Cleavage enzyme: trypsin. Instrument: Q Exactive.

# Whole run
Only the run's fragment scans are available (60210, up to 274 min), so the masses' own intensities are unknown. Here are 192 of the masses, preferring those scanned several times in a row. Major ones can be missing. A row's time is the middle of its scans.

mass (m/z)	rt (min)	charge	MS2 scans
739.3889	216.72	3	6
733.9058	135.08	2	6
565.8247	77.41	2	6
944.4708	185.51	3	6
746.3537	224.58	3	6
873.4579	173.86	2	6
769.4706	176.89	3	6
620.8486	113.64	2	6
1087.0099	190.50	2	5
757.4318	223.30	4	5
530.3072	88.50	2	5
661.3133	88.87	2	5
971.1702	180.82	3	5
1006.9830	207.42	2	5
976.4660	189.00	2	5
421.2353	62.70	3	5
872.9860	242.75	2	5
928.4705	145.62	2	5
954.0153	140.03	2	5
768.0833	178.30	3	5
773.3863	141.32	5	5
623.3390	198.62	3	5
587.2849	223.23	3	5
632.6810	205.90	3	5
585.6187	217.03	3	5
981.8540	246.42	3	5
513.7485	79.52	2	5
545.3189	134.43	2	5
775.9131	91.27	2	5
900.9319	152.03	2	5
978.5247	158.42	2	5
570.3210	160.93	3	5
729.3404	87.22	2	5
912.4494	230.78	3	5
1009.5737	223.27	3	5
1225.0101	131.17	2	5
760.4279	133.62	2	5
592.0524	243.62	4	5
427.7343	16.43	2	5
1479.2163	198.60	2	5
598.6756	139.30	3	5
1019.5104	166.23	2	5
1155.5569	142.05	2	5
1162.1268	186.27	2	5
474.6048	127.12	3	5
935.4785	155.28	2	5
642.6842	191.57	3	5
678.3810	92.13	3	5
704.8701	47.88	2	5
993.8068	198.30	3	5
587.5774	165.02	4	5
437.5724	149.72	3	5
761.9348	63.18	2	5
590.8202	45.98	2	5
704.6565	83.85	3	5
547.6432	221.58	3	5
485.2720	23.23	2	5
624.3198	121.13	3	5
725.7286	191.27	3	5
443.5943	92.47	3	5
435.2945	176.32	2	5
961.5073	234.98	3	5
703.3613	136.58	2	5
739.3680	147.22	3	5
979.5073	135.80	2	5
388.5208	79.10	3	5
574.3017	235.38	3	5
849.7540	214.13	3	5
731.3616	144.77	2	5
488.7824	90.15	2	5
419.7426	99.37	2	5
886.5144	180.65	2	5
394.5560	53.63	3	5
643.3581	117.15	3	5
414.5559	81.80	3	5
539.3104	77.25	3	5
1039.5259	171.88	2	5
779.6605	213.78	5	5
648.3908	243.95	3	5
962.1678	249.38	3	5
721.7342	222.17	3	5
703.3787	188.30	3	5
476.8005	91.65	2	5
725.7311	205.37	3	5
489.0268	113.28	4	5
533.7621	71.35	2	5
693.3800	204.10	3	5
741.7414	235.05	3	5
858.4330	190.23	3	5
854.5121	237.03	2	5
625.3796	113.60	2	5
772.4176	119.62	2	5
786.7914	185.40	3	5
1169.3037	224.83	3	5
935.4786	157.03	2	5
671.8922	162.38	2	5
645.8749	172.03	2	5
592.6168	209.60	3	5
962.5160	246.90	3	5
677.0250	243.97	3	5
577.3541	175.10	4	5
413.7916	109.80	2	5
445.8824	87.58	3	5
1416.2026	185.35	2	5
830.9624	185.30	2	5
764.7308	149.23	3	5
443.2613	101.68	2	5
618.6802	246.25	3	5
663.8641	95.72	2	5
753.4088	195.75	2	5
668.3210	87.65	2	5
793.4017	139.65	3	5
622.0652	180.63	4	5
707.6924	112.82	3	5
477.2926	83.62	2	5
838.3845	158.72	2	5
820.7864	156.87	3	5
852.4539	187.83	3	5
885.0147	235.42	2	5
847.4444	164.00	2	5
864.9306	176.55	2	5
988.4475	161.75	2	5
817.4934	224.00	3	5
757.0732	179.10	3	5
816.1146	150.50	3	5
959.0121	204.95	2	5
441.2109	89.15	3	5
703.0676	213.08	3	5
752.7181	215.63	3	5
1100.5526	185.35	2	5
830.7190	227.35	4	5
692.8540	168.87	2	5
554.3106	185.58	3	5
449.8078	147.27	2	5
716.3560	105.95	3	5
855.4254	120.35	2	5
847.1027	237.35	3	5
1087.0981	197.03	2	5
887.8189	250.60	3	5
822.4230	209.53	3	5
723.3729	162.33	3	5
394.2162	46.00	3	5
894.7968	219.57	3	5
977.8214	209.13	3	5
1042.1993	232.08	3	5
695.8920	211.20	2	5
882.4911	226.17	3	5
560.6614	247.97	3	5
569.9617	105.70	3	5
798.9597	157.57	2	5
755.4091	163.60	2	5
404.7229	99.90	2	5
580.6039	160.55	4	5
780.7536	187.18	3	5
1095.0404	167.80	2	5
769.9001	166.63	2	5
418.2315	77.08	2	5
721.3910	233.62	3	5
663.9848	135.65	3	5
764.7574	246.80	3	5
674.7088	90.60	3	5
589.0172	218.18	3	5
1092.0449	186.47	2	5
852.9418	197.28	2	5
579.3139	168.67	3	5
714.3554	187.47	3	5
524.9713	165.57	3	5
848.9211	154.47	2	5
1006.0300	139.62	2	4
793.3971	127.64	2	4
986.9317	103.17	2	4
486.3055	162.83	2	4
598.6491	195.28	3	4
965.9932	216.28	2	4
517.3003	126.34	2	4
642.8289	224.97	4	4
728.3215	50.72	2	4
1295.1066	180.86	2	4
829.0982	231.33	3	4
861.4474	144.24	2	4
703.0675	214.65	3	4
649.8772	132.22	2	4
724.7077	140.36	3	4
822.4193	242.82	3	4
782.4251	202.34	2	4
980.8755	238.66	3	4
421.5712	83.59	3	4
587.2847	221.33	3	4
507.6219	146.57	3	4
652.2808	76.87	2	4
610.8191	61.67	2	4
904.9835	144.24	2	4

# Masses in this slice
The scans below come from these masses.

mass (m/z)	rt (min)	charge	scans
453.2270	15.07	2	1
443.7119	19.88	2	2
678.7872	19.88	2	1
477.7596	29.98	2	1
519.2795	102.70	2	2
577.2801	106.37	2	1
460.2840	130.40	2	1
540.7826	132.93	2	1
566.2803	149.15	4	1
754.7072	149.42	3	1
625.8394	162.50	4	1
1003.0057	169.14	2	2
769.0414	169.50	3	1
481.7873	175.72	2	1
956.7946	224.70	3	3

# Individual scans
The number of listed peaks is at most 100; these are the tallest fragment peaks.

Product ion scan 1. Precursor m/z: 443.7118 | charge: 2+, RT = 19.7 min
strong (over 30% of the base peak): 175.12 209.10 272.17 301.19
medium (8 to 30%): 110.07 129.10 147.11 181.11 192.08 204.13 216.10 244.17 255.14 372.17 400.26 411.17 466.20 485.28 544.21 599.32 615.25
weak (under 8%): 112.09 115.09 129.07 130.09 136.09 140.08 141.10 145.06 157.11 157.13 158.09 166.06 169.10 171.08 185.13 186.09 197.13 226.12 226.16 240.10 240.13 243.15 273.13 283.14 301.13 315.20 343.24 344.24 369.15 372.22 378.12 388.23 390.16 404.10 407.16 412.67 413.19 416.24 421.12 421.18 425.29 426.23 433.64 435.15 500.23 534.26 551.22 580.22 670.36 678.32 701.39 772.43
Best candidate: AHYQDPR
Estimated probability: 95%
Next best: none found
Fragment ions: 110.07 imm(H); 112.09 imm(R-NH3); 157.11 y1-H2O; 158.09 y1-NH3; 175.12 y1; 181.11 a2; 209.10 b2; 255.14 y2-NH3; 272.17 y2; 372.17 b3; 407.16 int(YQD); 500.23 b4; 544.21 int(HYQD); 615.25 b5; 678.32 y5

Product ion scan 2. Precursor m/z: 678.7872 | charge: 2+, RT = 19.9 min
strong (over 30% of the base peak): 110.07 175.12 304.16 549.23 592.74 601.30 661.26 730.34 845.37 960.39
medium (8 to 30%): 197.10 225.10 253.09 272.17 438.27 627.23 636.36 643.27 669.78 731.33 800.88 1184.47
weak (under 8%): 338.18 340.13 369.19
Best candidate: ATSHDDEPAEER
Estimated probability: 99%
Next best: none found
Fragment ions: 110.07 imm(H); 175.12 y1; 197.10 int(SH-CO); 225.10 int(SH); 253.09 int(HD); 304.16 y2; 340.13 int(SHD); 549.23 y9 2+; 592.74 y10 2+; 601.30 y5; 627.23 b6; 643.27 y11 2+; 669.78 precursor-H2O 2+; 730.34 y6; 845.37 y7; 960.39 y8; 1184.47 y10

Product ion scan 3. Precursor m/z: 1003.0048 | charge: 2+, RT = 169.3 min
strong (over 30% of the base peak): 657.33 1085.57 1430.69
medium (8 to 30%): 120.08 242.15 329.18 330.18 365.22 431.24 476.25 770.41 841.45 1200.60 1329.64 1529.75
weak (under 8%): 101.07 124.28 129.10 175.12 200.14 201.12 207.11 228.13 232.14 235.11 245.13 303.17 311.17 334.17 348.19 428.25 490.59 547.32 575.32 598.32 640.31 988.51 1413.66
Best candidate: FSLQVTEDPFAIPEGAAGR
Estimated probability: 99%
Next best: none found
Fragment ions: 101.07 imm(Q); 120.08 imm(F); 175.12 y1; 200.14 int(QV-CO); 201.12 int(SL); 207.11 a2; 228.13 int(QV); 232.14 y2; 235.11 b2; 242.15 int(LQ); 245.13 int(PF); 303.17 y3; 329.18 int(SLQ); 330.18 b3-H2O; 348.19 b3; 428.25 int(SLQV); 431.24 y5; 476.25 b4; 547.32 a5; 575.32 b5; 657.33 y7; 770.41 y8; 841.45 y9; 988.51 y10; 1085.57 y11; 1200.60 y12; 1329.64 y13; 1413.66 y14-NH3; 1430.69 y14; 1529.75 y15

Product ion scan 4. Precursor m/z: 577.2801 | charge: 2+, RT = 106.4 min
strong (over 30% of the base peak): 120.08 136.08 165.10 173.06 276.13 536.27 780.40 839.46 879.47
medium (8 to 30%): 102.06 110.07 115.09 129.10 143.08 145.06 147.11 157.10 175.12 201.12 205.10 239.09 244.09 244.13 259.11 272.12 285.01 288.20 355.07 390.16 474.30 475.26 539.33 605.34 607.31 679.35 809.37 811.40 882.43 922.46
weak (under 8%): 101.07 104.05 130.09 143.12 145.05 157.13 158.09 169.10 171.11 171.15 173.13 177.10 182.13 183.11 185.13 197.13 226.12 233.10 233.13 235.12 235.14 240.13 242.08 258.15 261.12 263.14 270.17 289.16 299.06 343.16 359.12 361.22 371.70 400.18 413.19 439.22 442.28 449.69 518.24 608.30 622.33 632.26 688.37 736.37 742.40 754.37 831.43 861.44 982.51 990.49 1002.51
Best candidate: [Carbamyl]-EVAGFAPYEK
Estimated probability: 90%
Next best: none found
Fragment ions: 102.06 imm(E); 120.08 imm(F); 129.10 y1-H2O; 130.09 y1-NH3; 136.08 imm(Y); 145.06 a1; 147.11 y1; 173.06 b1; 244.13 a2; 258.15 y2-H2O; 272.12 b2; 276.13 int(AGF); 343.16 b3; 390.16 int(PYE); 400.18 b4; 439.22 y3; 536.27 y4; 607.31 y5; 736.37 y6-H2O; 754.37 y6; 811.40 y7; 882.43 y8

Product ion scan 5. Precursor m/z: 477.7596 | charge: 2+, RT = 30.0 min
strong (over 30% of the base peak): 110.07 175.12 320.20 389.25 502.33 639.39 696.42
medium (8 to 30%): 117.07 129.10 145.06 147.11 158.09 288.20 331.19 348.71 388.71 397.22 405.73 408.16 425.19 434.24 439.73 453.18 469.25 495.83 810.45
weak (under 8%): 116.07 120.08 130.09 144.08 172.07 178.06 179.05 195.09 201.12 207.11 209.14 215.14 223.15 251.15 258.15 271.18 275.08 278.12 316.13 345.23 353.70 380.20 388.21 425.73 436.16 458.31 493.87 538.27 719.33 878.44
Best candidate: SGNGHLTLR
Estimated probability: 99%
Next best: none found
Fragment ions: 110.07 imm(H); 117.07 a2; 144.08 int(GN-CO); 145.06 b2; 158.09 y1-NH3; 172.07 int(GN); 175.12 y1; 195.09 int(GH); 215.14 int(LT); 223.15 int(HL-CO); 251.15 int(HL); 271.18 y2-NH3; 288.20 y2; 316.13 b4; 320.20 y5 2+; 348.71 y6 2+; 389.25 y3; 397.22 y7-NH3 2+; 405.73 y7 2+; 425.19 a5; 425.73 y8-NH3 2+; 434.24 y8 2+; 436.16 b5-NH3; 453.18 b5; 469.25 precursor-NH3 2+; 502.33 y4; 639.39 y5; 696.42 y6; 810.45 y7

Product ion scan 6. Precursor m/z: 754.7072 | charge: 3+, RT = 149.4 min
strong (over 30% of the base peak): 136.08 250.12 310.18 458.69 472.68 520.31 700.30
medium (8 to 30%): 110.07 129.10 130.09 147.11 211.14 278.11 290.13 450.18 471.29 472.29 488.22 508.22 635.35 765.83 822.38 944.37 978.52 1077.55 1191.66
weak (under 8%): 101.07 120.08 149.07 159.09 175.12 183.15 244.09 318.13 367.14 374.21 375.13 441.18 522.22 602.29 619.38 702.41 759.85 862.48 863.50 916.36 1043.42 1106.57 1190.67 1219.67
Best candidate: NYYHDNHVIQDMLVPLYK
Estimated probability: 99%
Next best: none found
Fragment ions: 101.07 imm(Q); 110.07 imm(H); 129.10 y1-H2O; 130.09 y1-NH3; 136.08 imm(Y); 147.11 y1; 183.15 int(PL-CO); 211.14 int(PL); 244.09 int(QD); 250.12 a2; 278.11 b2; 310.18 y2; 367.14 int(HDN); 374.21 int(PLY); 375.13 int(QDM); 441.18 b3; 472.68 b7 2+; 488.22 int(IQDM); 520.31 y4; 522.22 b8 2+; 619.38 y5; 700.30 b11 2+; 765.83 b12 2+; 822.38 b13 2+; 863.50 y7; 944.37 b7; 978.52 y8; 1043.42 b8; 1106.57 y9; 1219.67 y10

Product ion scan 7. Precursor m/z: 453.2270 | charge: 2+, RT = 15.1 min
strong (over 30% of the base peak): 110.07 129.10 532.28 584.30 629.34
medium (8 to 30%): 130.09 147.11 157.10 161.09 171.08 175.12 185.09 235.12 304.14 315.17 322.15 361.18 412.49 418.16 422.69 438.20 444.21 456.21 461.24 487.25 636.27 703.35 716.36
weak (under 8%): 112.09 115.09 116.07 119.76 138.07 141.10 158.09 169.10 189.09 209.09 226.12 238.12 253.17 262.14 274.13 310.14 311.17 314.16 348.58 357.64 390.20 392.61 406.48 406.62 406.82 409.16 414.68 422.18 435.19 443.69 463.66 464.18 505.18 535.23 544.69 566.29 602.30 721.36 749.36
Best candidate: SPHPPQDK
Estimated probability: 95%
Next best: none found
Fragment ions: 110.07 imm(H); 129.10 y1-H2O; 130.09 y1-NH3; 147.11 y1; 157.10 a2; 185.09 b2; 226.12 int(PQ); 235.12 int(PH); 262.14 y2; 304.14 b3-H2O; 322.15 b3; 361.18 y6 2+; 390.20 y3; 438.20 int(PPQD); 487.25 y4; 566.29 y5-H2O; 584.30 y5; 703.35 y6-H2O; 721.36 y6

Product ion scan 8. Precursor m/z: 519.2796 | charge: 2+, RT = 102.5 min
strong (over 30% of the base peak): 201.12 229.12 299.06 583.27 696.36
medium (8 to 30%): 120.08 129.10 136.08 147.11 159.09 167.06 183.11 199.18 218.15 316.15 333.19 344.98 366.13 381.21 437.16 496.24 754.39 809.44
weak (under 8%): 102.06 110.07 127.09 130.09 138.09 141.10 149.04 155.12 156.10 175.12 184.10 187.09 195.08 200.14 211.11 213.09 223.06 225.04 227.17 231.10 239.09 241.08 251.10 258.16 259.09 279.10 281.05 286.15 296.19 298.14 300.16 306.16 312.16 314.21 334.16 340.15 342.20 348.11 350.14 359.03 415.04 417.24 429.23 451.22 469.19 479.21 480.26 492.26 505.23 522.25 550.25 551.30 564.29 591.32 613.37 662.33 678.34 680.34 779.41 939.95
Best candidate: DLILSDYAK
Estimated probability: 99%
Next best: none found
Fragment ions: 129.10 y1-H2O; 130.09 y1-NH3; 136.08 imm(Y); 147.11 y1; 199.18 int(LI-CO); 200.14 y2-H2O; 201.12 a2; 211.11 b2-H2O; 218.15 y2; 227.17 int(LI); 229.12 b2; 251.10 int(DY-CO); 279.10 int(DY); 298.14 int(LSD-H2O); 314.21 a3; 316.15 int(LSD); 342.20 b3; 350.14 int(DYA); 366.13 int(SDY); 381.21 y3; 429.23 int(ILSD); 437.16 int(SDYA); 479.21 y4-NH3; 496.24 y4; 583.27 y5; 678.34 y6-H2O; 696.36 y6; 809.44 y7

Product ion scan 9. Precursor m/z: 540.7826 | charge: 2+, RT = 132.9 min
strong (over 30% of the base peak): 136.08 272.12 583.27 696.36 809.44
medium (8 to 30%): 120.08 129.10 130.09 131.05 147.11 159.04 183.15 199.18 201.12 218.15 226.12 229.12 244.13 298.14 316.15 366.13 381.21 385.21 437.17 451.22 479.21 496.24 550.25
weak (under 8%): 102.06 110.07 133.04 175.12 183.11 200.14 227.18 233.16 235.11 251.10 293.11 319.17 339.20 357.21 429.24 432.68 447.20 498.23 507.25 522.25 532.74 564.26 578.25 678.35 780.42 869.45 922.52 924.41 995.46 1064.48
Compared with scan 8, the neutral mass is about 43.01 Da heavier. Shared peaks include that scan's y1, y2, y3, y4, y5, y6 and y7. Moved by the same mass: scan 8's b2 to 272.12, b3 to 385.21.
Best candidate: [Carbamyl]-DLILSDYAK
Estimated probability: 90%
Next best: none found
Fragment ions: 129.10 y1-H2O; 130.09 y1-NH3; 131.05 a1; 136.08 imm(Y); 147.11 y1; 159.04 b1; 199.18 int(LI-CO); 200.14 y2-H2O; 201.12 y2-NH3; 218.15 y2; 227.18 int(LI); 235.11 int(YA); 244.13 a2; 272.12 b2; 298.14 int(LSD-H2O); 316.15 int(LSD); 357.21 a3; 366.13 int(SDY); 381.21 y3; 385.21 b3; 429.24 int(ILSD); 437.17 int(SDYA); 479.21 y4-NH3; 496.24 y4; 583.27 y5; 678.35 y6-H2O; 696.36 y6; 809.44 y7; 922.52 y8

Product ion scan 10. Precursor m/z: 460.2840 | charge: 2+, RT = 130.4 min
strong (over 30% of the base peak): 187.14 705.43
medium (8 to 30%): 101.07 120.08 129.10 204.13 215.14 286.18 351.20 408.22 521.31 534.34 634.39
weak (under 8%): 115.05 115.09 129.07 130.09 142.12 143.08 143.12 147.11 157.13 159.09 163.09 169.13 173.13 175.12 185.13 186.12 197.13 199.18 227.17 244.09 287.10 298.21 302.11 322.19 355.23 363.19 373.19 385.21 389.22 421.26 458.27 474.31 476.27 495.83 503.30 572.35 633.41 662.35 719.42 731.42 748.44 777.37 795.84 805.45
Best candidate: TIAILGFGK
Estimated probability: 99%
Next best: none found
Fragment ions: 120.08 imm(F); 129.10 y1-H2O; 130.09 y1-NH3; 147.11 y1; 157.13 int(IA-CO); 185.13 int(IA); 186.12 y2-H2O; 187.14 a2; 197.13 b2-H2O; 199.18 int(IL-CO); 204.13 y2; 215.14 b2; 227.17 int(IL); 286.18 b3; 298.21 int(IAI); 351.20 y3; 355.23 int(AILG); 408.22 y4; 521.31 y5; 634.39 y6; 705.43 y7

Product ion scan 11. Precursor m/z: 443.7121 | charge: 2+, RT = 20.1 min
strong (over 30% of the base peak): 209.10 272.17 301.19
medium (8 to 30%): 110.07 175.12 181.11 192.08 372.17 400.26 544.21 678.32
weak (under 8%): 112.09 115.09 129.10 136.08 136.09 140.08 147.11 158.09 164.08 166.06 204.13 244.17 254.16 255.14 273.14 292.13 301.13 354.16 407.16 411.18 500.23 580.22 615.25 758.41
Same precursor as scan 1 and at about the same time. Recurring here: that scan's b2, b3, b4, b5, y1, y2 and y5.
Best candidate: AHYQDPR
Estimated probability: 99%
Next best: none found
Fragment ions: 110.07 imm(H); 112.09 imm(R-NH3); 136.08 imm(Y); 158.09 y1-NH3; 175.12 y1; 181.11 a2; 209.10 b2; 254.16 y2-H2O; 255.14 y2-NH3; 272.17 y2; 273.14 int(HY-CO); 292.13 int(YQ); 301.13 int(HY); 354.16 b3-H2O; 372.17 b3; 407.16 int(YQD); 500.23 b4; 544.21 int(HYQD); 615.25 b5; 678.32 y5

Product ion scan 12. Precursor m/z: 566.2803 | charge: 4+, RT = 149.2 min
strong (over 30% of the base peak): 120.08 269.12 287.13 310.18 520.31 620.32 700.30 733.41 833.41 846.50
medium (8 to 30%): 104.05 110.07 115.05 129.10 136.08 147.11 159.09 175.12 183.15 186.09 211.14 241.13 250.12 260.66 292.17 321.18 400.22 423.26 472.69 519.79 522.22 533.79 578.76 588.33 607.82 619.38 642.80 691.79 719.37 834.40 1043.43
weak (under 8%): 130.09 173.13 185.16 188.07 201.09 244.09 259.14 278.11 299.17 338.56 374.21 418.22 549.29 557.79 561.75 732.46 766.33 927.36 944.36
The same neutral mass as scan 6, in a different charge state and at about the same time. The peaks in common include scan 6's b7 2+, b8, b8 2+, b11 2+, y1, y2, y4 and y5.
Best candidate: NYYHDNHVIQDMLVPLYK
Estimated probability: 99%
Next best: none found
Fragment ions: 104.05 imm(M); 110.07 imm(H); 129.10 y1-H2O; 130.09 y1-NH3; 136.08 imm(Y); 147.11 y1; 183.15 int(PL-CO); 211.14 int(PL); 244.09 int(QD); 250.12 a2; 260.66 y4 2+; 278.11 b2; 292.17 y2-H2O; 310.18 y2; 374.21 int(PLY); 423.26 y3; 472.69 b7 2+; 520.31 y4; 522.22 b8 2+; 578.76 b9 2+; 619.38 y5; 642.80 b10 2+; 691.79 b11-NH3 2+; 700.30 b11 2+; 732.46 y6; 944.36 b7; 1043.43 b8

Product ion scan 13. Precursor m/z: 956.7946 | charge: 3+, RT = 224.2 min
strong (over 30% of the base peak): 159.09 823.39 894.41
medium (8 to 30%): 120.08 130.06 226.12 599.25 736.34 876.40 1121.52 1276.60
Best candidate: EDFPQLQFEAAWALTNIASGTSENTK
Estimated probability: 60%
Next best: none found
Fragment ions: 120.08 imm(F); 159.09 imm(W); 226.12 int(PQ); 599.25 b5-H2O; 736.34 y7; 823.39 y8; 876.40 y9-H2O; 894.41 y9; 1121.52 y11; 1276.60 b11

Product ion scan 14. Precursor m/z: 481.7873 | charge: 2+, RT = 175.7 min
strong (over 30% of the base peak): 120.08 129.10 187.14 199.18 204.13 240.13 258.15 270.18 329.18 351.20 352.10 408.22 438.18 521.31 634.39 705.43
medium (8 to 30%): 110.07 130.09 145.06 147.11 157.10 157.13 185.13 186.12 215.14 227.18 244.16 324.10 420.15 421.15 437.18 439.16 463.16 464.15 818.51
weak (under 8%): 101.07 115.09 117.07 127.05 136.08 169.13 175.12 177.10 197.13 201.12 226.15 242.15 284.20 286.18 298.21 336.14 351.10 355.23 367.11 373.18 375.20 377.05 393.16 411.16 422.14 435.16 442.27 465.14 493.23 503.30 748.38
Against scan 10, this peptide measures about 43.01 Da heavier. Shared peaks include scan 10's y1, y2, y3, y4, y5, y6 and y7. Moved by the same mass: that scan's b2 to 258.15, b3 to 329.18.
Best candidate: [Carbamyl]-TIAILGFGK
Estimated probability: 90%
Next best: none found
Fragment ions: 117.07 a1; 120.08 imm(F); 129.10 y1-H2O; 130.09 y1-NH3; 145.06 b1; 147.11 y1; 157.13 int(IA-CO); 185.13 int(IA); 186.12 y2-H2O; 199.18 int(IL-CO); 204.13 y2; 227.18 int(IL); 240.13 b2-H2O; 258.15 b2; 284.20 int(ILG); 298.21 int(IAI); 329.18 b3; 351.20 y3; 355.23 int(AILG); 375.20 int(LGFG); 408.22 y4; 442.27 b4; 521.31 y5; 634.39 y6; 705.43 y7; 818.51 y8

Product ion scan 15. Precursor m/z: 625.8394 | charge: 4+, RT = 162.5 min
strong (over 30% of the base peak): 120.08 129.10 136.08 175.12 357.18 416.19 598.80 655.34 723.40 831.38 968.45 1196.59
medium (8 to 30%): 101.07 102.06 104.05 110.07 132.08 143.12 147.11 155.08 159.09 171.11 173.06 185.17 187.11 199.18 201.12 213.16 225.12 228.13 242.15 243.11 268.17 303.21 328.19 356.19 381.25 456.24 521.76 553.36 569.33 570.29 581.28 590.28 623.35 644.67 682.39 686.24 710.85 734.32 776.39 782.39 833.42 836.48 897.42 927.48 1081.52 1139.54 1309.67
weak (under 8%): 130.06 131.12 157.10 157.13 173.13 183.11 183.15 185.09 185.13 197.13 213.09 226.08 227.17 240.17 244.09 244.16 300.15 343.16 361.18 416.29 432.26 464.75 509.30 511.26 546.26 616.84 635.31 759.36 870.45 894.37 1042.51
Best candidate: LQDVLPGIINQLGPDNMEHLKR
Estimated probability: 99%
Next best: none found
Fragment ions: 101.07 imm(Q); 102.06 imm(E); 104.05 imm(M); 110.07 imm(H); 143.12 int(GI-CO); 155.08 int(PG); 171.11 int(GI); 175.12 y1; 185.09 int(PD-CO); 185.17 int(VL-CO); 199.18 int(II-CO); 213.09 int(PD); 213.16 int(VL); 225.12 b2-NH3; 227.17 int(II); 228.13 int(IN); 242.15 b2; 243.11 int(NQ); 244.09 int(QD); 268.17 int(LPG); 303.21 y2; 328.19 int(DVL); 343.16 int(QDV); 356.19 int(INQ); 357.18 b3; 416.29 y3; 456.24 b4; 521.76 y8 2+; 553.36 y4; 569.33 b5; 570.29 y9 2+; 590.28 y10-NH3 2+; 598.80 y10 2+; 623.35 int(PGIINQ); 644.67 y17 3+; 655.34 y11 2+; 682.39 y5; 710.85 y12-NH3 2+; 723.40 b7; 776.39 y13 2+; 836.48 b8; 927.48 y7; 1042.51 y8; 1139.54 y9; 1196.59 y10; 1309.67 y11

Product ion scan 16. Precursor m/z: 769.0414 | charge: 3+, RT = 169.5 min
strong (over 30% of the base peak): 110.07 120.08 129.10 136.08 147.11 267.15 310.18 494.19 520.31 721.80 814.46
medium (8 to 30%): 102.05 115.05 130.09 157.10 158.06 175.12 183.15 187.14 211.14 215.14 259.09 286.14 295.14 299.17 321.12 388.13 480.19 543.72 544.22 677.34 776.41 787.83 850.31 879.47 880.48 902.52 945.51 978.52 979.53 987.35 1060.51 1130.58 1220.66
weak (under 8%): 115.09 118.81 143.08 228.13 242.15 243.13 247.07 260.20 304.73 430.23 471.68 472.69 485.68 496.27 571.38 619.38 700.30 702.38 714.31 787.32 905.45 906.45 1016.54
Relative to scan 6, the neutral mass is about 43.00 Da heavier. Recurring here: scan 6's y1, y2, y4, y5 and y8. Moved by the same mass, divided by the ion's charge: scan 6's b2 to 321.12, b7 to 987.35, b7 2+ to 494.19, b8 2+ to 543.72, b11 2+ to 721.80.
Best candidate: [Carbamyl]-NYYHDNHVIQDMLVPLYK
Estimated probability: 90%
Next best: none found
Fragment ions: 110.07 imm(H); 129.10 y1-H2O; 130.09 y1-NH3; 136.08 imm(Y); 147.11 y1; 158.06 b1; 183.15 int(PL-CO); 211.14 int(PL); 242.15 int(IQ); 247.07 int(DM); 310.18 y2; 321.12 b2; 485.68 b7-NH3 2+; 494.19 b7 2+; 520.31 y4; 543.72 b8 2+; 544.22 b8 2+ M+1; 619.38 y5; 721.80 b11 2+; 776.41 y13-H2O 2+; 787.32 b12 2+; 787.83 b12 2+ M+1; 850.31 b6; 978.52 y8; 987.35 b7

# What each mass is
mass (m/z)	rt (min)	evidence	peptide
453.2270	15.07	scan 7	SPHPPQDK
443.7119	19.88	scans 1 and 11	AHYQDPR
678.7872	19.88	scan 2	ATSHDDEPAEER
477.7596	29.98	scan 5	SGNGHLTLR
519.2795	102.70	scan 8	DLILSDYAK
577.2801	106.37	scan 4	[Carbamyl]-EVAGFAPYEK
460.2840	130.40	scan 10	TIAILGFGK
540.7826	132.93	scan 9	[Carbamyl]-DLILSDYAK
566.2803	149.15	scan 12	NYYHDNHVIQDMLVPLYK
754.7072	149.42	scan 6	NYYHDNHVIQDMLVPLYK
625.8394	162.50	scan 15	LQDVLPGIINQLGPDNMEHLKR
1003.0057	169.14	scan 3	FSLQVTEDPFAIPEGAAGR
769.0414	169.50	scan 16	[Carbamyl]-NYYHDNHVIQDMLVPLYK
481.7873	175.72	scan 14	[Carbamyl]-TIAILGFGK
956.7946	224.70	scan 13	EDFPQLQFEAAWALTNIASGTSENTK (uncertain)